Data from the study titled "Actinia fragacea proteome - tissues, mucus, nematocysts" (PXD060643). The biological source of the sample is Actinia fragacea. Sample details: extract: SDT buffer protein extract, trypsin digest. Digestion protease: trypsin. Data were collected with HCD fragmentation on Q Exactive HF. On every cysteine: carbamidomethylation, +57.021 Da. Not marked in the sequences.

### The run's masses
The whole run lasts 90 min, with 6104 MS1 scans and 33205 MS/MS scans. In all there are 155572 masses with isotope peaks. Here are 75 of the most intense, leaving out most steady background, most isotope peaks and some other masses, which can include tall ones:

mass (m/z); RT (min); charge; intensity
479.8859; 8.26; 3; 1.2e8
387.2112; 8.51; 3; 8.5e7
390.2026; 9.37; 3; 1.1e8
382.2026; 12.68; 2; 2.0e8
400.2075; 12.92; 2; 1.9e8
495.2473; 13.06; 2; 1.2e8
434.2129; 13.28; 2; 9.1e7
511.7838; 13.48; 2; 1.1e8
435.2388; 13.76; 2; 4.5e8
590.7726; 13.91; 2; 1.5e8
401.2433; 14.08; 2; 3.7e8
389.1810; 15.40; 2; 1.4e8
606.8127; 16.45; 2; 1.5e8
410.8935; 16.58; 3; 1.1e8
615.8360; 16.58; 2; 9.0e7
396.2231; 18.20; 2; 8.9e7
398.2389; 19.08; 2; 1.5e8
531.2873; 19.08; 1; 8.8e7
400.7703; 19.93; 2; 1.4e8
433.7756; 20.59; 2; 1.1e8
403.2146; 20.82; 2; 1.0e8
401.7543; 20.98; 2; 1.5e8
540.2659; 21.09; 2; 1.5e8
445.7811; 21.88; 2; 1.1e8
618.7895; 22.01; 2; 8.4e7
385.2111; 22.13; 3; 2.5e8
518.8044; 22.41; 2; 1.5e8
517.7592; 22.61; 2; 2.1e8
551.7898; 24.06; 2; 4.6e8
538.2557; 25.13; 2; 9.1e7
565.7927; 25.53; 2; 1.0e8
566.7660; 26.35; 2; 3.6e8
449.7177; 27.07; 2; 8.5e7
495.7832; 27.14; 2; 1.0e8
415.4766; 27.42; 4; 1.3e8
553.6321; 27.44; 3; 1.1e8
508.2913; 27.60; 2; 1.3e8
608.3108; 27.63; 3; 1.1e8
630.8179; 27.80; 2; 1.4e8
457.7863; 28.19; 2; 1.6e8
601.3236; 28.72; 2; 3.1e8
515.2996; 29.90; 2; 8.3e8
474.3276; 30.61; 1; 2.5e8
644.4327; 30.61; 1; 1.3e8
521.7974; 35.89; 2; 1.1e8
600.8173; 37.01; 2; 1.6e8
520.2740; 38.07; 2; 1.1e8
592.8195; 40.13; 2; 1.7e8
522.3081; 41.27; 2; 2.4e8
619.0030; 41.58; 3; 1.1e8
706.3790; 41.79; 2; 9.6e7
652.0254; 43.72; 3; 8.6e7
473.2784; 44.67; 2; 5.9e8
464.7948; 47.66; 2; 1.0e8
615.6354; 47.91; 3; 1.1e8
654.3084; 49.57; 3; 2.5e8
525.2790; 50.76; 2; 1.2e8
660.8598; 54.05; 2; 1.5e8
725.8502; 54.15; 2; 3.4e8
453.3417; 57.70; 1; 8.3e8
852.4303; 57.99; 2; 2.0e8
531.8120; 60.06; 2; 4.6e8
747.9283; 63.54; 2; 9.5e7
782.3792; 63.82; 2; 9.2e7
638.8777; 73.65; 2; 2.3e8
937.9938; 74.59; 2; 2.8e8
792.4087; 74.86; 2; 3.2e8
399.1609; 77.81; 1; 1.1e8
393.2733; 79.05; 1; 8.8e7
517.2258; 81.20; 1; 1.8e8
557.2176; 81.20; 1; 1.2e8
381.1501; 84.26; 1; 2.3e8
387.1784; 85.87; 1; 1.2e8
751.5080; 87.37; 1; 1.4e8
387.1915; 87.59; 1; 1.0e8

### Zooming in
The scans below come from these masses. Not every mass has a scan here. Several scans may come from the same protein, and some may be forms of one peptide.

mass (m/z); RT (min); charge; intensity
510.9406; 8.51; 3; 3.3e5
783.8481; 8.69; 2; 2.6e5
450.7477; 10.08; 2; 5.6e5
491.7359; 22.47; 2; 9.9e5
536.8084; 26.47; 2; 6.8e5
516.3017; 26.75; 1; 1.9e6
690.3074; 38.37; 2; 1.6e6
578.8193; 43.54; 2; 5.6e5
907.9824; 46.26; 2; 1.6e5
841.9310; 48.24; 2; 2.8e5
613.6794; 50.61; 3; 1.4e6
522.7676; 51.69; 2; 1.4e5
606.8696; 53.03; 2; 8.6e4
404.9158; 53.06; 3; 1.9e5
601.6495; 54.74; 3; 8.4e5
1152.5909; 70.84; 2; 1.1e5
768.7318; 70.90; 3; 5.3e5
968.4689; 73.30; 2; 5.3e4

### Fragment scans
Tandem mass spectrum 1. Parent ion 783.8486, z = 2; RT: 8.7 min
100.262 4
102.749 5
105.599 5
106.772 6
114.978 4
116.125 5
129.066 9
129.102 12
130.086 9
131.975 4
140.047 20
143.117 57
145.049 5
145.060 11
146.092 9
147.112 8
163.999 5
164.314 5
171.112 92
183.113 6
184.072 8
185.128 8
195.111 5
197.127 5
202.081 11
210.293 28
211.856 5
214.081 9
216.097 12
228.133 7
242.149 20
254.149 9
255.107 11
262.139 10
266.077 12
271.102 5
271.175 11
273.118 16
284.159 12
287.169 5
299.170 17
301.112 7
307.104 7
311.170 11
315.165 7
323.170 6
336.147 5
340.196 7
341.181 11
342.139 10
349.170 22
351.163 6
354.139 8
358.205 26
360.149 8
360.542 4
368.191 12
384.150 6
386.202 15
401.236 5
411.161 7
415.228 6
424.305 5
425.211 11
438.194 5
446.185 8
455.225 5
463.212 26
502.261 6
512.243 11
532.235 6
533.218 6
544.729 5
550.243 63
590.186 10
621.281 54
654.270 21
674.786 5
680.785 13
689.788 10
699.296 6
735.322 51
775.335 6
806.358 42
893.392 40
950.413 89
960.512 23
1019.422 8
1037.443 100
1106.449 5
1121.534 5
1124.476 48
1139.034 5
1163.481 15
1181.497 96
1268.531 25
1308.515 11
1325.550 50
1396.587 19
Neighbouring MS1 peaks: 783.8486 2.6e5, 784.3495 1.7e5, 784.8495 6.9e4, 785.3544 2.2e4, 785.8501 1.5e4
Fragment annotation: y1 = 147.11 | y2 = 262.14 | y3 = 349.17 | y4 = 463.21 | y5 = 550.24 | y6 = 621.28 | y7 = 735.32 | y8 = 806.36 | y9 = 893.39 | y10 = 950.41 | y11 = 1037.44 | y12 = 1124.48 | y13 = 1181.50 | y14 = 1268.53 | y15 = 1325.55 | y16 = 1396.59 | b2 = 171.11 | b3 = 242.15 | b4 = 299.17 | b5 = 386.20 | y1-H2O = 129.10 | y1-NH3 = 130.09 | y4-NH3 = 446.19 | y5-H2O = 532.24 | y5-NH3 = 533.22 | y9-H2O(2+) = 438.19 | y13-H2O = 1163.48 | y15-NH3 = 1308.52 | y15-H2O(2+) = 654.27 | y16-H2O(2+) = 689.79 | b5-H2O = 368.19 | b6-H2O = 425.21 | b7-H2O = 512.24 | a2 = 143.12 | a4 = 271.18 | a5 = 358.21 | precursor-NH3(2+) = 775.34 | internal-AG = 129.07 | internal-GS = 145.06 | internal-SN-H2O = 184.07 | internal-LA = 185.13 | internal-SN = 202.08 | internal-AGS = 216.10 | internal-SAN-H2O = 255.11 | internal-SAN = 273.12 | internal-ASNS = 360.15
Leading candidate: GLAGSGSSGSANASNSDK
Confidence: 99%
Runners-up: none close
Source protein: Transcriptional repressor protein YY1-like isoform X1 (LOC116300597, A0A6P8IF63, Actinia tenebrosa)

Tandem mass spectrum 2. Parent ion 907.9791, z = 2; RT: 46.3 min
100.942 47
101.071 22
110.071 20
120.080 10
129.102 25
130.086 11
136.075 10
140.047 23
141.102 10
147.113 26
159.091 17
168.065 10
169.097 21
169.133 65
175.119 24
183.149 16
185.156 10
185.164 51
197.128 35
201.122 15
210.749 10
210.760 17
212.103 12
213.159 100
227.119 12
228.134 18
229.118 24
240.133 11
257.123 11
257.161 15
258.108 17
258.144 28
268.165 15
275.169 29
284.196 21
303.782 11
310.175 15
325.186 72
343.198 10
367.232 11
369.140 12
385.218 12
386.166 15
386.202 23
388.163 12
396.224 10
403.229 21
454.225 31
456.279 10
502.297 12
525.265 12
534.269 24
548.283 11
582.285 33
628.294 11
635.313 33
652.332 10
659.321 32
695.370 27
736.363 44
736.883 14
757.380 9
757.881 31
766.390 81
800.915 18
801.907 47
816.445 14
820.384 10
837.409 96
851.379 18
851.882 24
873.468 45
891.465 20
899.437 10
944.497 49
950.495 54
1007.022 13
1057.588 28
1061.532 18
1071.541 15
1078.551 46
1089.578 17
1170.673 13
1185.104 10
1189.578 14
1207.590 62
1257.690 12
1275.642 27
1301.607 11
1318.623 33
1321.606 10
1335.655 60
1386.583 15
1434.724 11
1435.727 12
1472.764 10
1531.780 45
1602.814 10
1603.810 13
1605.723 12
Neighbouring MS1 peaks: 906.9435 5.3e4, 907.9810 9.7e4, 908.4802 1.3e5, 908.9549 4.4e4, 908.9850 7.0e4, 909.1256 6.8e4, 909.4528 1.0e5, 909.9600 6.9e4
Fragment annotation: y1 = 147.11 | y2 = 275.17 | y3 = 403.23 | y4 = 534.27 | y5 = 635.31 | y6 = 736.36 | y7 = 837.41 | y8 = 950.50 | y9 = 1078.55 | y10 = 1207.59 | y11 = 1335.66 | y12 = 1434.72 | y13 = 1531.78 | y13(2+) = 766.39 | y14 = 1602.81 | y14(2+) = 801.91 | b2 = 213.16 | b3 = 284.20 | y1-H2O = 129.10 | y1-NH3 = 130.09 | y2-H2O = 257.16 | y2-NH3 = 258.14 | y3-H2O = 385.22 | y3-NH3 = 386.20 | y7-NH3 = 820.38 | y9-NH3 = 1061.53 | y10-H2O = 1189.58 | y11-NH3 = 1318.62 | y11-H2O(2+) = 659.32 | y13-H2O(2+) = 757.38 | y13-NH3(2+) = 757.88 | a2 = 185.16 | internal-AP-CO = 141.10 | internal-AP = 169.10 | internal-PV-CO = 169.13 | internal-PV = 197.13 | internal-VQ = 228.13 | internal-QQ = 257.12 | internal-QE = 258.11 | internal-APV = 268.17 | internal-PVQ = 325.19 | internal-QLT = 343.20 | internal-QEQ = 386.17 | internal-MQQ = 388.16 | internal-APVQ = 396.22 | internal-PVQE = 454.23 | internal-PVQEQ = 582.29 | internal-PVQEQL = 695.37 | Imm-Q = 101.07 | y12 iso1 = 1435.73 | y14 iso1 = 1603.81
Leading candidate: VLAPVQEQLTTTMQQK
Confidence: 90%
Runners-up: none close
Source protein: Enhancer of mRNA-decapping protein 4-like isoform X1 (LOC116289775, A0A6P8H813, Actinia tenebrosa)

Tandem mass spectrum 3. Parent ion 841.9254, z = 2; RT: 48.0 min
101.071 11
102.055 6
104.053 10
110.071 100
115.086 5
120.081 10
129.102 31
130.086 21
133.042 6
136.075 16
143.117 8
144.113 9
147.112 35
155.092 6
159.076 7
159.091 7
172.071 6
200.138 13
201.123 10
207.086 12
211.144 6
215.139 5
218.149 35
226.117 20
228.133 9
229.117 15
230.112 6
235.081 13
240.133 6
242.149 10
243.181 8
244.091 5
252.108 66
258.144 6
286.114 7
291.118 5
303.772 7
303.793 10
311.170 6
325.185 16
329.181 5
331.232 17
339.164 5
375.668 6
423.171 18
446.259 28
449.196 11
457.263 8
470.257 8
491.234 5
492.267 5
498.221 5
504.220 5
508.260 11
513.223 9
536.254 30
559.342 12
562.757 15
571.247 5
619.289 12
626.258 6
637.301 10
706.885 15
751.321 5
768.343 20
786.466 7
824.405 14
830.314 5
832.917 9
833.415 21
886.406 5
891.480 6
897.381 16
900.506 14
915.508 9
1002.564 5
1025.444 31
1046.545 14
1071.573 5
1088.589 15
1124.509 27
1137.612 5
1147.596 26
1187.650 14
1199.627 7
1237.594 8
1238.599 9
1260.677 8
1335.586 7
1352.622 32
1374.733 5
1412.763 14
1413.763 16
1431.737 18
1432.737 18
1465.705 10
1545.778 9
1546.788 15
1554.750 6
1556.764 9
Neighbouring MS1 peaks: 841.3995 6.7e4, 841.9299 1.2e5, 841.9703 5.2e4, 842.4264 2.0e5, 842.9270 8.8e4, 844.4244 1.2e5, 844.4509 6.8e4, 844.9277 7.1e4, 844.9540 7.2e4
Fragment annotation: y1 = 147.11 | y2 = 218.15 | y3 = 331.23 | y4 = 446.26 | y5 = 559.34 | y7 = 786.47 | y8 = 915.51 | y9 = 1046.55 | y10 = 1147.60 | y11 = 1260.68 | y12 = 1374.73 | y13 = 1431.74 | y14 = 1545.78 | b2 = 252.11 | b4 = 423.17 | b5 = 536.25 | b6 = 637.30 | b7 = 768.34 | b8 = 897.38 | b8(2+) = 449.20 | b9 = 1025.44 | b9(2+) = 513.22 | b10 = 1124.51 | b10(2+) = 562.76 | b11 = 1237.59 | b12 = 1352.62 | b13 = 1465.71 | y1-H2O = 129.10 | y1-NH3 = 130.09 | y2-H2O = 200.14 | y2-NH3 = 201.12 | b2-NH3 = 235.08 | b3-H2O = 291.12 | b6-H2O = 619.29 | b7-NH3 = 751.32 | b7-H2O(2+) = 375.67 | b9-H2O(2+) = 504.22 | b12-NH3 = 1335.59 | a5 = 508.26 | precursor-H2O(2+) = 832.92 | precursor-NH3(2+) = 833.42 | internal-NG = 172.07 | internal-IT = 215.14 | internal-NI = 228.13 | internal-ID = 229.12 | internal-NGN = 286.11 | internal-NIT-H2O = 311.17 | internal-NIT = 329.18 | internal-EQVI = 470.26 | Imm-Q = 101.07 | Imm-E = 102.06 | Imm-M = 104.05 | Imm-H = 110.07 | b11 iso1 = 1238.60 | y13 iso1 = 1432.74 | y14 iso1 = 1546.79
Leading candidate: HNGNITMEQVIDIAK
Confidence: 99%
Runners-up: none close
Source protein: Large ribosomal subunit protein uL11 (LOC116308597, A0A6P8J5F6, Actinia tenebrosa)

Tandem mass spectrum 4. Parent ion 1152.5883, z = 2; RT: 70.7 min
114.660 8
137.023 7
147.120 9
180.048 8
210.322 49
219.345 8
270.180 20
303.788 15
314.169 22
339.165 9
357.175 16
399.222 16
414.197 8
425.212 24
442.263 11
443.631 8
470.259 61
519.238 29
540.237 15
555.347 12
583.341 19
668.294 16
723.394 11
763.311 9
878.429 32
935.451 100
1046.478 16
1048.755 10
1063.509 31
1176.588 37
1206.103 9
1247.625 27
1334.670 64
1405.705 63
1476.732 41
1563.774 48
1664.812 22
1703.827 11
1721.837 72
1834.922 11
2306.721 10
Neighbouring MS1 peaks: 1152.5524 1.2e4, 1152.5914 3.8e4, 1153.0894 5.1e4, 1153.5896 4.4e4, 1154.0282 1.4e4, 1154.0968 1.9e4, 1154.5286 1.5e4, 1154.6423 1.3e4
Fragment annotation: y3 = 425.21 | y4 = 540.24 | y5 = 668.29 | y7 = 878.43 | y8 = 935.45 | y9 = 1063.51 | y10 = 1176.59 | y11 = 1247.63 | y12 = 1334.67 | y13 = 1405.71 | y14 = 1476.73 | y15 = 1563.77 | y16 = 1664.81 | y17 = 1721.84 | y18 = 1834.92 | b3 = 270.18 | b4 = 399.22 | b5 = 470.26 | b6 = 583.34 | y9-NH3 = 1046.48 | y17-H2O = 1703.83 | b8-H2O = 723.39 | a5 = 442.26 | a6 = 555.35 | internal-IEA = 314.17 | internal-IQD = 357.18
Leading candidate: GVIEAIGTSAASALQGPIQDSYR
Confidence: 99%
Runners-up: none close
Source protein: Enhancer of mRNA-decapping protein 4-like isoform X1 (LOC116289775, A0A6P8H813, Actinia tenebrosa)

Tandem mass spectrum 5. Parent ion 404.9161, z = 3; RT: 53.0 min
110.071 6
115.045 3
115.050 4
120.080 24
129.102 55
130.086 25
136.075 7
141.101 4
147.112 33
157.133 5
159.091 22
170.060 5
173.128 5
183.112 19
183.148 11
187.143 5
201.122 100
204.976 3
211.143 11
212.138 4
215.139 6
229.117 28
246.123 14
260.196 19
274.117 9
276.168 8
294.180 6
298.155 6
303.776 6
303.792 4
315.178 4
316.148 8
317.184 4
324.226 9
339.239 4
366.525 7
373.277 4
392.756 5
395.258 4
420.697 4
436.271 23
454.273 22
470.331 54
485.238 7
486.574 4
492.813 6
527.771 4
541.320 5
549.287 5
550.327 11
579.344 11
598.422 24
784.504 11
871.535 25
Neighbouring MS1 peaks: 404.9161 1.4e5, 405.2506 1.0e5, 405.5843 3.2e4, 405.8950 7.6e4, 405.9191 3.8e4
Fragment annotation: y1 = 147.11 | y2 = 260.20 | y3 = 373.28 | y3(2+) = 187.14 | y4 = 470.33 | y5 = 598.42 | y6 = 784.50 | y6(2+) = 392.76 | y7 = 871.54 | y7(2+) = 436.27 | y8(2+) = 492.81 | y9(2+) = 550.33 | b2 = 229.12 | y1-H2O = 129.10 | y1-NH3 = 130.09 | y9-H2O(2+) = 541.32 | a2 = 201.12 | internal-PI-CO = 183.15 | internal-PI = 211.14 | internal-SW-CO = 246.12 | internal-SW = 274.12 | internal-WK = 315.18 | internal-DLS = 316.15 | internal-PIL = 324.23 | internal-KPI = 339.24 | Imm-W = 159.09
Leading candidate: LDLSWKPILK
Confidence: 99%
Runners-up: none close
Source protein: WD repeat-containing protein 63-like isoform X1 (LOC116302680, A0A6P8IM32, Actinia tenebrosa)

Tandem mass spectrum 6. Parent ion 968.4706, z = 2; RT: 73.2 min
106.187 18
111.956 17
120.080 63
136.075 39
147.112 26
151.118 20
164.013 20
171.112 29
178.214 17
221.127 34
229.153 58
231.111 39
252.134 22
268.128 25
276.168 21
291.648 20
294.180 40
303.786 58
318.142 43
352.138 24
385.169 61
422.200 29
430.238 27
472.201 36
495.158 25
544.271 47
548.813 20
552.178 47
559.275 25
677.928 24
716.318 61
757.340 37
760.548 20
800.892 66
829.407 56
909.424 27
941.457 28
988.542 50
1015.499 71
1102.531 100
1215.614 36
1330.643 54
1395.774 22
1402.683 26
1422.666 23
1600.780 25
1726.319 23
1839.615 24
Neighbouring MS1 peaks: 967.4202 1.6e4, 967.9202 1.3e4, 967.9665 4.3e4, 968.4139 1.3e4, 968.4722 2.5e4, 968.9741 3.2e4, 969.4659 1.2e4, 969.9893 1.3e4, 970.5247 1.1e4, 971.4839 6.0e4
Fragment annotation: y1 = 147.11 | y2 = 294.18 | y4 = 544.27 | y6 = 716.32 | y7 = 829.41 | y9 = 1015.50 | y10 = 1102.53 | y11 = 1215.61 | y12 = 1330.64 | y2-H2O = 276.17 | b2-H2O = 231.11 | b3-H2O = 318.14 | a2 = 221.13 | internal-LG = 171.11 | internal-PTAD = 385.17 | Imm-F = 120.08 | Imm-Y = 136.08
Leading candidate: FTSPTADISSVLGDSYFK at M+1
Confidence: 99%
Runners-up: none close
Source protein: Enhancer of mRNA-decapping protein 4-like isoform X1 (LOC116289775, A0A6P8H813, Actinia tenebrosa)

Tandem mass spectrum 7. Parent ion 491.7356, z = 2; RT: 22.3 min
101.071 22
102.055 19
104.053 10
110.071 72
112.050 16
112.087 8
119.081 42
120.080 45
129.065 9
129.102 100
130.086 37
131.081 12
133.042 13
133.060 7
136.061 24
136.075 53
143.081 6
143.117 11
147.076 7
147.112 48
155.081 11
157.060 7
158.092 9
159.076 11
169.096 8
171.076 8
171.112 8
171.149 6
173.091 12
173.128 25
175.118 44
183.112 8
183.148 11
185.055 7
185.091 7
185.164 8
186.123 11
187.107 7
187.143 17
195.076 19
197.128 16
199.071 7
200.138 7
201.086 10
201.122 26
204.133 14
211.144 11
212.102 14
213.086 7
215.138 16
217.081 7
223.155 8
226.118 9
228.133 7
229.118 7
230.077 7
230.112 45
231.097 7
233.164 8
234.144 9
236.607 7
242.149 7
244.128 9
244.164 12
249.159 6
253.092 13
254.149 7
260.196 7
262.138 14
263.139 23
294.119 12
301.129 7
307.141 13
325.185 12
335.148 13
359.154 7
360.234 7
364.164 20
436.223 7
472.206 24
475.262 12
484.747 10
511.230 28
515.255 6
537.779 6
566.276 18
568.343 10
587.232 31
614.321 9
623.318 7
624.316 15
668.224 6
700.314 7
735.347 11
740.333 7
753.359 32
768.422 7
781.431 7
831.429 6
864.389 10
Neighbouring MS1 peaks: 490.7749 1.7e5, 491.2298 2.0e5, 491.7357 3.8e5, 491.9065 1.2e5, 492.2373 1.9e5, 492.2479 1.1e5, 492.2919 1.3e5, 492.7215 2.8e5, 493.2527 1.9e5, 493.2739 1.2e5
Fragment annotation: y1 = 147.11 | y2 = 307.14 | y3 = 364.16 | y4 = 511.23 | y5 = 624.32 | y6 = 753.36 | b2 = 230.11 | b3 = 359.15 | y1-H2O = 129.10 | y1-NH3 = 130.09 | y6-H2O = 735.35 | y7-NH3 = 864.39 | b2-H2O = 212.10 | b2-NH3 = 213.09 | Imm-Q = 101.07 | Imm-E = 102.06 | Imm-F = 120.08 | Imm-C(cam) = 133.04
Leading candidate: TQEIFGCK
Confidence: 95%
Runners-up: none close
Source protein: WD repeat-containing protein 63-like isoform X1 (LOC116302680, A0A6P8IM32, Actinia tenebrosa)

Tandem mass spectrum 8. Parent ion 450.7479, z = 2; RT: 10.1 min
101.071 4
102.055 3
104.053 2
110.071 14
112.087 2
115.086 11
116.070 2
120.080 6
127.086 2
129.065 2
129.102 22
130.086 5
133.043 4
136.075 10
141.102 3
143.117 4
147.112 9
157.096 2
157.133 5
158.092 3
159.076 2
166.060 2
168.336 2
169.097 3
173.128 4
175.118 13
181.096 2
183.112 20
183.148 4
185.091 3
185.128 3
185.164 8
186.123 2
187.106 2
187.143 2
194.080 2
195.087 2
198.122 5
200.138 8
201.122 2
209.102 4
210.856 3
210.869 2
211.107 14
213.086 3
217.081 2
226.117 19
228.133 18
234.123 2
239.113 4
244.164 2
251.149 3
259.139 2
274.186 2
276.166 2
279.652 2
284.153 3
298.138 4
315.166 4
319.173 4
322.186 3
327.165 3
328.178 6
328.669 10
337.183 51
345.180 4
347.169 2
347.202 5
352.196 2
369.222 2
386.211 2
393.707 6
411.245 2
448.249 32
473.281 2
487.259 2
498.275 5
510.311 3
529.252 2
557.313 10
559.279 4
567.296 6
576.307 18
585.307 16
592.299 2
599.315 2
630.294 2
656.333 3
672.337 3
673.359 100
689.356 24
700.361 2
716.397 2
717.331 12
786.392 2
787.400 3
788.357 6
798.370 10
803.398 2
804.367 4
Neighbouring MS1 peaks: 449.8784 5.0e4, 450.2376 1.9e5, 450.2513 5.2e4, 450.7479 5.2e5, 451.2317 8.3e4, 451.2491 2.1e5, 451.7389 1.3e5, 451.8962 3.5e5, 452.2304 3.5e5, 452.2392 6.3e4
Fragment annotation: y1 = 175.12 | y2 = 276.17 | y3 = 347.20 | y4 = 448.25 | y5 = 576.31 | y6 = 673.36 | y6(2+) = 337.18 | y7 = 787.40 | b2 = 228.13 | y1-NH3 = 158.09 | y2-NH3 = 259.14 | y5-NH3 = 559.28 | y5-H2O(2+) = 279.65 | y6-NH3 = 656.33 | y6-H2O(2+) = 328.18 | y6-NH3(2+) = 328.67 | b2-NH3 = 211.11 | a2 = 200.14 | internal-PQ-CO = 198.12 | internal-PQ = 226.12 | internal-PQT = 327.17 | Imm-Q = 101.07 | Imm-R-NH3 = 112.09
Leading candidate: LNPQTATR
Confidence: 99%
Runners-up: none close
Source protein: Enhancer of mRNA-decapping protein 4-like isoform X1 (LOC116289775, A0A6P8H813, Actinia tenebrosa)

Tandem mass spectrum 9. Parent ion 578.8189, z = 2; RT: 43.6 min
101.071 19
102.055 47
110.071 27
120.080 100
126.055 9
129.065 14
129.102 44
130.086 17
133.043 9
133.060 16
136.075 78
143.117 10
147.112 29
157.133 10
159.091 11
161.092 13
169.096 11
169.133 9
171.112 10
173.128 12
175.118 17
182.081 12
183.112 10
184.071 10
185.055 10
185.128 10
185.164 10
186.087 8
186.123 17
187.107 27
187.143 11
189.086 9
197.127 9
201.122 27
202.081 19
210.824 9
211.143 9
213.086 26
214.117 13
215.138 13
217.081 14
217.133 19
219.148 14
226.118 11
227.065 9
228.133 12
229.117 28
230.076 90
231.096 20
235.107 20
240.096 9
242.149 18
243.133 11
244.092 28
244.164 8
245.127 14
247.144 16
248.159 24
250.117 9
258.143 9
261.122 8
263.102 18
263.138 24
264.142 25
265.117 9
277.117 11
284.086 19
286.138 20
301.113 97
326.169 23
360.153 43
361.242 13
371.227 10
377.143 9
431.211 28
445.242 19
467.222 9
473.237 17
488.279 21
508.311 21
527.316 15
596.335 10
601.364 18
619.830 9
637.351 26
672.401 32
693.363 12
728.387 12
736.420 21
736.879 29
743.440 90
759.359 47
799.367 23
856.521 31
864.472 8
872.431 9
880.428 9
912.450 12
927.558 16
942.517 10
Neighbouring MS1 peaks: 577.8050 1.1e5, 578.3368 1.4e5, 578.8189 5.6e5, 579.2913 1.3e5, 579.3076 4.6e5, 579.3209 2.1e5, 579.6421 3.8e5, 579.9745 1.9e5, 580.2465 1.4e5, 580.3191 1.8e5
Fragment annotation: y1 = 147.11 | y4 = 488.28 | y5 = 601.36 | y6 = 672.40 | y7 = 743.44 | y8 = 856.52 | y9 = 927.56 | b2 = 230.08 | b3 = 301.11 | y1-H2O = 129.10 | y1-NH3 = 130.09 | b3-NH3 = 284.09 | b5-H2O = 467.22 | a2 = 202.08
Leading candidate: NDAIAALNNLK
Confidence: 99%
Runners-up: none close
Source protein: Aldehyde dehydrogenase (LOC116288039, A0A6P8HDH0, Actinia tenebrosa)

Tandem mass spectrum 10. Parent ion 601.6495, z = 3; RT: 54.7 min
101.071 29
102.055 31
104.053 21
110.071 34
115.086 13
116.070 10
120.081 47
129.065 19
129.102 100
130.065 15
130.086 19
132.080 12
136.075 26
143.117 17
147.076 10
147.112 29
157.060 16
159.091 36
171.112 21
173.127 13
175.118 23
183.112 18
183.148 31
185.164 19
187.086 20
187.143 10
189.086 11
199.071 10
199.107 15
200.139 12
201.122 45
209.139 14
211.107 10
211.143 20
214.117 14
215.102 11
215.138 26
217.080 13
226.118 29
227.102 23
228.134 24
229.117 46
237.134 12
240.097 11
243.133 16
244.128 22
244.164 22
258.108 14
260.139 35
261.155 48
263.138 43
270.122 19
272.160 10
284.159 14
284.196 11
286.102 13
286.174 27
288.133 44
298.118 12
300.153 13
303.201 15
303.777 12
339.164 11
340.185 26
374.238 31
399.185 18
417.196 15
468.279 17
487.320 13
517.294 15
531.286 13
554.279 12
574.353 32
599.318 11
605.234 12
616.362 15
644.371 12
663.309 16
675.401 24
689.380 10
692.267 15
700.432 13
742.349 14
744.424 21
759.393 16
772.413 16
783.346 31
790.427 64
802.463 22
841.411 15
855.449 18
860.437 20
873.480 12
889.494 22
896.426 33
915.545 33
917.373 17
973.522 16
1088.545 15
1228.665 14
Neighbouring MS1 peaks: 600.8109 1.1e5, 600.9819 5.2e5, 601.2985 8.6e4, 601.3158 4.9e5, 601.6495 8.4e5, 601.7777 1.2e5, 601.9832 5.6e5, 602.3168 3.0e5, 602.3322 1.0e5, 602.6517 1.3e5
Fragment annotation: y1 = 147.11 | y2 = 261.16 | y3 = 374.24 | y4 = 487.32 | y4(2+) = 244.16 | y5 = 574.35 | y6 = 675.40 | y7 = 790.43 | y8 = 889.49 | y11 = 1228.67 | b4(2+) = 288.13 | y1-H2O = 129.10 | y1-NH3 = 130.09 | y2-NH3 = 244.13 | y7-H2O = 772.41 | b2-H2O = 298.12 | b6-H2O = 783.35 | b7-H2O = 896.43 | a1 = 102.06 | internal-PEL = 340.19 | internal-DTSL = 417.20 | internal-KPEL = 468.28 | internal-PELVD = 554.28 | Imm-M = 104.05 | Imm-W = 159.09
Leading candidate: Q[+0.9840]WMKPELVDTSLINK
Confidence: 95%
Runners-up: none close
Source protein: Aldehyde dehydrogenase (LOC116288039, A0A6P8HDH0, Actinia tenebrosa)

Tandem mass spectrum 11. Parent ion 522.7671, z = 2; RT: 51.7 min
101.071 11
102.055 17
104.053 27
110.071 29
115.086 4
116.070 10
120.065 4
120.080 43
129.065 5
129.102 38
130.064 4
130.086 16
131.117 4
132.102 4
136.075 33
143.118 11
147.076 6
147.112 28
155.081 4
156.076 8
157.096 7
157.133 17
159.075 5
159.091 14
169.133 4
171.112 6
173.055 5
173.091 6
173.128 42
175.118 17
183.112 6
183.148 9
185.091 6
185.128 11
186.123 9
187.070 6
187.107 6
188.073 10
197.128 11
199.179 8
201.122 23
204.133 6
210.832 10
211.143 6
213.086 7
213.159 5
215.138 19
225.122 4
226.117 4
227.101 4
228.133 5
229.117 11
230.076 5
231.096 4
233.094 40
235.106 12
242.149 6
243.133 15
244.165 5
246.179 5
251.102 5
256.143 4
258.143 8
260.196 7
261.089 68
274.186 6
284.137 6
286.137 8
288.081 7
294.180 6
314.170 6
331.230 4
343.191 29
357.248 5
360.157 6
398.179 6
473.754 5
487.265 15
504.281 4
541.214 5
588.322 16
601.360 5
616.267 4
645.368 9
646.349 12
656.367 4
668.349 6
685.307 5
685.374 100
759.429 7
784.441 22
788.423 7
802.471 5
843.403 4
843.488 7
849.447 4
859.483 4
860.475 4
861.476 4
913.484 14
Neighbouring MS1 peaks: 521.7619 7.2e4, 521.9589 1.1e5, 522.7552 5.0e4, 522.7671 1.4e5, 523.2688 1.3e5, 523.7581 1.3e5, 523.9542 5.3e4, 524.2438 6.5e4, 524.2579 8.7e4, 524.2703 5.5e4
Fragment annotation: y1 = 175.12 | y4 = 588.32 | y5 = 685.37 | y5(2+) = 343.19 | y6 = 784.44 | y7 = 913.48 | b2 = 261.09 | b3 = 360.16 | y5-NH3 = 668.35 | a2 = 233.09 | internal-PWN = 398.18 | Imm-E = 102.06 | Imm-M = 104.05 | Imm-W = 159.09
Leading candidate: MEVPWNLR
Confidence: 98%
Runners-up: none close
Source protein: WD repeat-containing protein 63-like isoform X1 (LOC116302680, A0A6P8IM32, Actinia tenebrosa)

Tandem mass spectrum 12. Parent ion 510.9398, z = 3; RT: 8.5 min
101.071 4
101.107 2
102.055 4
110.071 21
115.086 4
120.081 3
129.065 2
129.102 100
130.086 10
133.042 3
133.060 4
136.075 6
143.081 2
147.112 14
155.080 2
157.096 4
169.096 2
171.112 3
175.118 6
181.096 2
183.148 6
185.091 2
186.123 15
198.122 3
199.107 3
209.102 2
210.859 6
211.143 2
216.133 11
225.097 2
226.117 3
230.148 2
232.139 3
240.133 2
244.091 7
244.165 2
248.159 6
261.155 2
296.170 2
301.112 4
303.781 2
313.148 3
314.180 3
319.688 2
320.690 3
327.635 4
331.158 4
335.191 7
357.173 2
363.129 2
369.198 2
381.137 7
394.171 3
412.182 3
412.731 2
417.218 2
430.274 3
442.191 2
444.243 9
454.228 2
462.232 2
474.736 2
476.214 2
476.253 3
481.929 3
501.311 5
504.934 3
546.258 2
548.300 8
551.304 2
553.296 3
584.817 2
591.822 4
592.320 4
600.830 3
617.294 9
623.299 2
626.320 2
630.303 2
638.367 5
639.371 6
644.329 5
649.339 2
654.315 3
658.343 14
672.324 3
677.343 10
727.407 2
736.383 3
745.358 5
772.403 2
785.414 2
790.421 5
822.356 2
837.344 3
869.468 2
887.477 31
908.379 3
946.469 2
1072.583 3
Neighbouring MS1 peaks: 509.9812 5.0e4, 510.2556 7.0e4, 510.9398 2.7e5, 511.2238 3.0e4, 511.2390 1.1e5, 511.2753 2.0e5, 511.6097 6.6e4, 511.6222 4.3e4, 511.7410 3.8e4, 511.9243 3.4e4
Fragment annotation: y1 = 147.11 | y2 = 248.16 | y3 = 335.19 | y5 = 548.30 | y6 = 677.34 | y7 = 790.42 | y8 = 887.48 | y8(2+) = 444.24 | y10 = 1072.58 | y11(2+) = 600.83 | y12(2+) = 658.34 | y13(3+) = 481.93 | b2 = 216.13 | b3 = 331.16 | b6 = 644.33 | y1-H2O = 129.10 | y1-NH3 = 130.09 | y2-H2O = 230.15 | y8-H2O = 869.47 | y11-H2O(2+) = 591.82 | y11-NH3(2+) = 592.32 | y12-H2O(2+) = 649.34 | b2-H2O = 198.12 | b2-NH3 = 199.11 | b3-H2O = 313.15 | b4-NH3 = 442.19 | b6-H2O = 626.32 | precursor-H2O(3+) = 504.93 | internal-DQG = 301.11 | internal-QGK = 314.18 | internal-LEN = 357.17 | internal-PLEN = 454.23 | internal-PLENV = 553.30 | Imm-Q = 101.07 | Imm-K = 101.11 | Imm-E = 102.06
Leading candidate: SKDQGKPLENVSTK
Confidence: 99%
Runners-up: none close
Source protein: WD repeat-containing protein 63-like isoform X1 (LOC116302680, A0A6P8IM32, Actinia tenebrosa)

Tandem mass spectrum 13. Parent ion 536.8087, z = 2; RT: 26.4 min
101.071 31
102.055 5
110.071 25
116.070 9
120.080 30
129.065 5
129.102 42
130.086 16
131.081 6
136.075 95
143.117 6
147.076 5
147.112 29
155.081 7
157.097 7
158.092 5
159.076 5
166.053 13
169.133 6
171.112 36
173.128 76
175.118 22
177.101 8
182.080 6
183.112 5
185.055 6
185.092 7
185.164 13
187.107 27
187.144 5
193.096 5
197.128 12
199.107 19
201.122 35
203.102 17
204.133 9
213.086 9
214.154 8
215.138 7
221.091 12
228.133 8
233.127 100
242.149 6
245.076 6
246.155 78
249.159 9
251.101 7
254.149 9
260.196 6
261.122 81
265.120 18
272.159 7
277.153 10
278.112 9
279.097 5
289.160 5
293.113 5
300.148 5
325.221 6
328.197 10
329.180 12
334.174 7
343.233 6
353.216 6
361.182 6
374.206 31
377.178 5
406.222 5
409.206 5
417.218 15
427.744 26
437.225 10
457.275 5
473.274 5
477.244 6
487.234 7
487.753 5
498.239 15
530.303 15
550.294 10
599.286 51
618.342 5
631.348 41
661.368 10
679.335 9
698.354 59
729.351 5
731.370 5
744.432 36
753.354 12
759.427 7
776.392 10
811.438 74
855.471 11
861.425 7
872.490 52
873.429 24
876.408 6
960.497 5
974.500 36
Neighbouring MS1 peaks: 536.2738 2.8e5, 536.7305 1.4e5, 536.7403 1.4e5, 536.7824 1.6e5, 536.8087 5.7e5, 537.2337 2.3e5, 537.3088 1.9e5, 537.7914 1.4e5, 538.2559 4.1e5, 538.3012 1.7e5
Fragment annotation: y1 = 175.12 | y2 = 289.16 | y3 = 417.22 | y4 = 530.30 | y5 = 631.35 | y6 = 744.43 | y7 = 872.49 | b2 = 201.12 | b3 = 329.18 | y1-NH3 = 158.09 | y7-NH3 = 855.47 | y7-H2O(2+) = 427.74 | b2-H2O = 183.11 | a2 = 173.13 | Imm-Q = 101.07
Leading candidate: TVQLTIQNR
Confidence: 99%
Runners-up: none close
Source protein: Large ribosomal subunit protein uL11 (LOC116308597, A0A6P8J5F6, Actinia tenebrosa)

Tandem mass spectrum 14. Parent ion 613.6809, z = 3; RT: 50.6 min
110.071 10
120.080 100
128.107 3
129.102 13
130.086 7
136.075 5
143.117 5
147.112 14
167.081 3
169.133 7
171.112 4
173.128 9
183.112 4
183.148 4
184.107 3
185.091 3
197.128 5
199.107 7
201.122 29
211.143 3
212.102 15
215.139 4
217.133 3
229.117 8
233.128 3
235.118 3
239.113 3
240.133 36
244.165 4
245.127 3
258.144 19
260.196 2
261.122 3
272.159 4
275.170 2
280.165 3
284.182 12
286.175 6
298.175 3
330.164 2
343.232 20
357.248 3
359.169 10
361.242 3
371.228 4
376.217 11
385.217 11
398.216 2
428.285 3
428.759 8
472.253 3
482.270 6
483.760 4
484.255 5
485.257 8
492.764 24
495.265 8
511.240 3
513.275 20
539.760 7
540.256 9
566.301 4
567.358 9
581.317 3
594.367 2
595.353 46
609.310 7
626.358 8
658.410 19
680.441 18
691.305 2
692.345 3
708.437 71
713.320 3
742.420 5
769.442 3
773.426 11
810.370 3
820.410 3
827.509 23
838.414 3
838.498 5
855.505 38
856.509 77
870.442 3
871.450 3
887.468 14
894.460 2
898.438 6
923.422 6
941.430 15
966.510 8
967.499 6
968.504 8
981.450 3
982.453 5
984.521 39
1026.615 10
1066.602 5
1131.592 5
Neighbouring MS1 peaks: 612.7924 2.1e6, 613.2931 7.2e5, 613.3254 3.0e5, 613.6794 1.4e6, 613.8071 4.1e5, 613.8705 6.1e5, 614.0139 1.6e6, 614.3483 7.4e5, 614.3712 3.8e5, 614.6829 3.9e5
Fragment annotation: no assignments
Leading candidate: no confident match

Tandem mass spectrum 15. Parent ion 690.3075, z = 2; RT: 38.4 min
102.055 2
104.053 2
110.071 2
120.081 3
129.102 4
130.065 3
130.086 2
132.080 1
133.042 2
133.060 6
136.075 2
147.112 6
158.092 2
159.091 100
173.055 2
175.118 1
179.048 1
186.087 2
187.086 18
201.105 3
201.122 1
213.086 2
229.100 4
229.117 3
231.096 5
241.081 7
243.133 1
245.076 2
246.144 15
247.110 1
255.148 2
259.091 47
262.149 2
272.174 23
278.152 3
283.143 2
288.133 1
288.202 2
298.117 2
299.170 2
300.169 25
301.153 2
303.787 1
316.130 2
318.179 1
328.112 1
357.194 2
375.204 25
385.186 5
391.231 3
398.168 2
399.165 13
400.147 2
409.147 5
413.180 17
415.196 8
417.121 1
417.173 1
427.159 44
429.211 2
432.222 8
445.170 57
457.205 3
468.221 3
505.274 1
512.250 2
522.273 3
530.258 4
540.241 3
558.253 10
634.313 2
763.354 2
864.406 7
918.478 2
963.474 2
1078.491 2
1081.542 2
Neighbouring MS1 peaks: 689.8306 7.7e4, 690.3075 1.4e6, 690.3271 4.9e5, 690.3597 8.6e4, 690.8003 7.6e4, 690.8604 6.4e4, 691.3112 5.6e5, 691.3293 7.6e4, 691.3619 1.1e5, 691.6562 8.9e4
Fragment annotation: y1 = 147.11 | y3 = 391.23 | y4 = 505.27 | y5 = 634.31 | y6 = 763.35 | y7 = 864.41 | y8 = 963.47 | y9 = 1078.49 | b2 = 173.06 | b4 = 417.12 | y1-H2O = 129.10 | y1-NH3 = 130.09 | Imm-E = 102.06 | Imm-F = 120.08
Leading candidate: GDEDVTEENPFK
Confidence: 90%
Runners-up: none close
Source protein: WD repeat-containing protein 63-like isoform X1 (LOC116302680, A0A6P8IM32, Actinia tenebrosa)

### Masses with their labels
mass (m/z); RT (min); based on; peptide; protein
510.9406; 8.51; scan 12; SKDQGKPLENVSTK; WD repeat-containing protein 63-like isoform X1 (A0A6P8IM32)
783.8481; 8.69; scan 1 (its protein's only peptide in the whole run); GLAGSGSSGSANASNSDK; Transcriptional repressor protein YY1-like isoform X1 (A0A6P8IF63) (rests on one peptide)
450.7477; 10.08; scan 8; LNPQTATR; Enhancer of mRNA-decapping protein 4-like isoform X1 (A0A6P8H813)
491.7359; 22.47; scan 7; TQEIFGCK; WD repeat-containing protein 63-like isoform X1 (A0A6P8IM32)
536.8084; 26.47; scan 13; TVQLTIQNR; Large ribosomal subunit protein uL11 (A0A6P8J5F6)
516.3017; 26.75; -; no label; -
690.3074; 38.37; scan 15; GDEDVTEENPFK; WD repeat-containing protein 63-like isoform X1 (A0A6P8IM32)
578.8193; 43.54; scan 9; NDAIAALNNLK; Aldehyde dehydrogenase (A0A6P8HDH0)
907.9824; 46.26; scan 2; VLAPVQEQLTTTMQQK; Enhancer of mRNA-decapping protein 4-like isoform X1 (A0A6P8H813)
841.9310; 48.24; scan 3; HNGNITMEQVIDIAK; Large ribosomal subunit protein uL11 (A0A6P8J5F6)
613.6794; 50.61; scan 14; no label; -
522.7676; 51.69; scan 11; MEVPWNLR; WD repeat-containing protein 63-like isoform X1 (A0A6P8IM32)
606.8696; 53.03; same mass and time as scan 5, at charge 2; LDLSWKPILK; WD repeat-containing protein 63-like isoform X1 (A0A6P8IM32)
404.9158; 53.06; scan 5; LDLSWKPILK; WD repeat-containing protein 63-like isoform X1 (A0A6P8IM32)
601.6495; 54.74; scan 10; Q[+0.9840]WMKPELVDTSLINK; Aldehyde dehydrogenase (A0A6P8HDH0)
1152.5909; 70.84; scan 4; GVIEAIGTSAASALQGPIQDSYR; Enhancer of mRNA-decapping protein 4-like isoform X1 (A0A6P8H813)
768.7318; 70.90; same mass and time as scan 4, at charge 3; GVIEAIGTSAASALQGPIQDSYR; Enhancer of mRNA-decapping protein 4-like isoform X1 (A0A6P8H813)
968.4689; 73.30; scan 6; FTSPTADISSVLGDSYFK at M+1; Enhancer of mRNA-decapping protein 4-like isoform X1 (A0A6P8H813)

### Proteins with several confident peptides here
- Scans 2, 4, 6 and 8: 4 peptides of Enhancer of mRNA-decapping protein 4-like isoform X1 (LOC116289775, A0A6P8H813, Actinia tenebrosa). These scans cover residues 176-183, 416-433, 1007-1022 and 1042-1064 of its 1347 residues.
- Scans 3 and 13: 2 peptides of Large ribosomal subunit protein uL11 (LOC116308597, A0A6P8J5F6, Actinia tenebrosa). These scans cover residues 59-67 and 100-114 of its 166 residues.
- Scans 5, 7, 11, 12 and 15: 5 peptides of WD repeat-containing protein 63-like isoform X1 (LOC116302680, A0A6P8IM32, Actinia tenebrosa). These scans cover residues 36-55, 542-551, 602-615 and 772-779 of its 872 residues.
- Scans 9 and 10: 2 peptides of Aldehyde dehydrogenase (LOC116288039, A0A6P8HDH0, Actinia tenebrosa). These scans cover residues 71-96 of its 491 residues.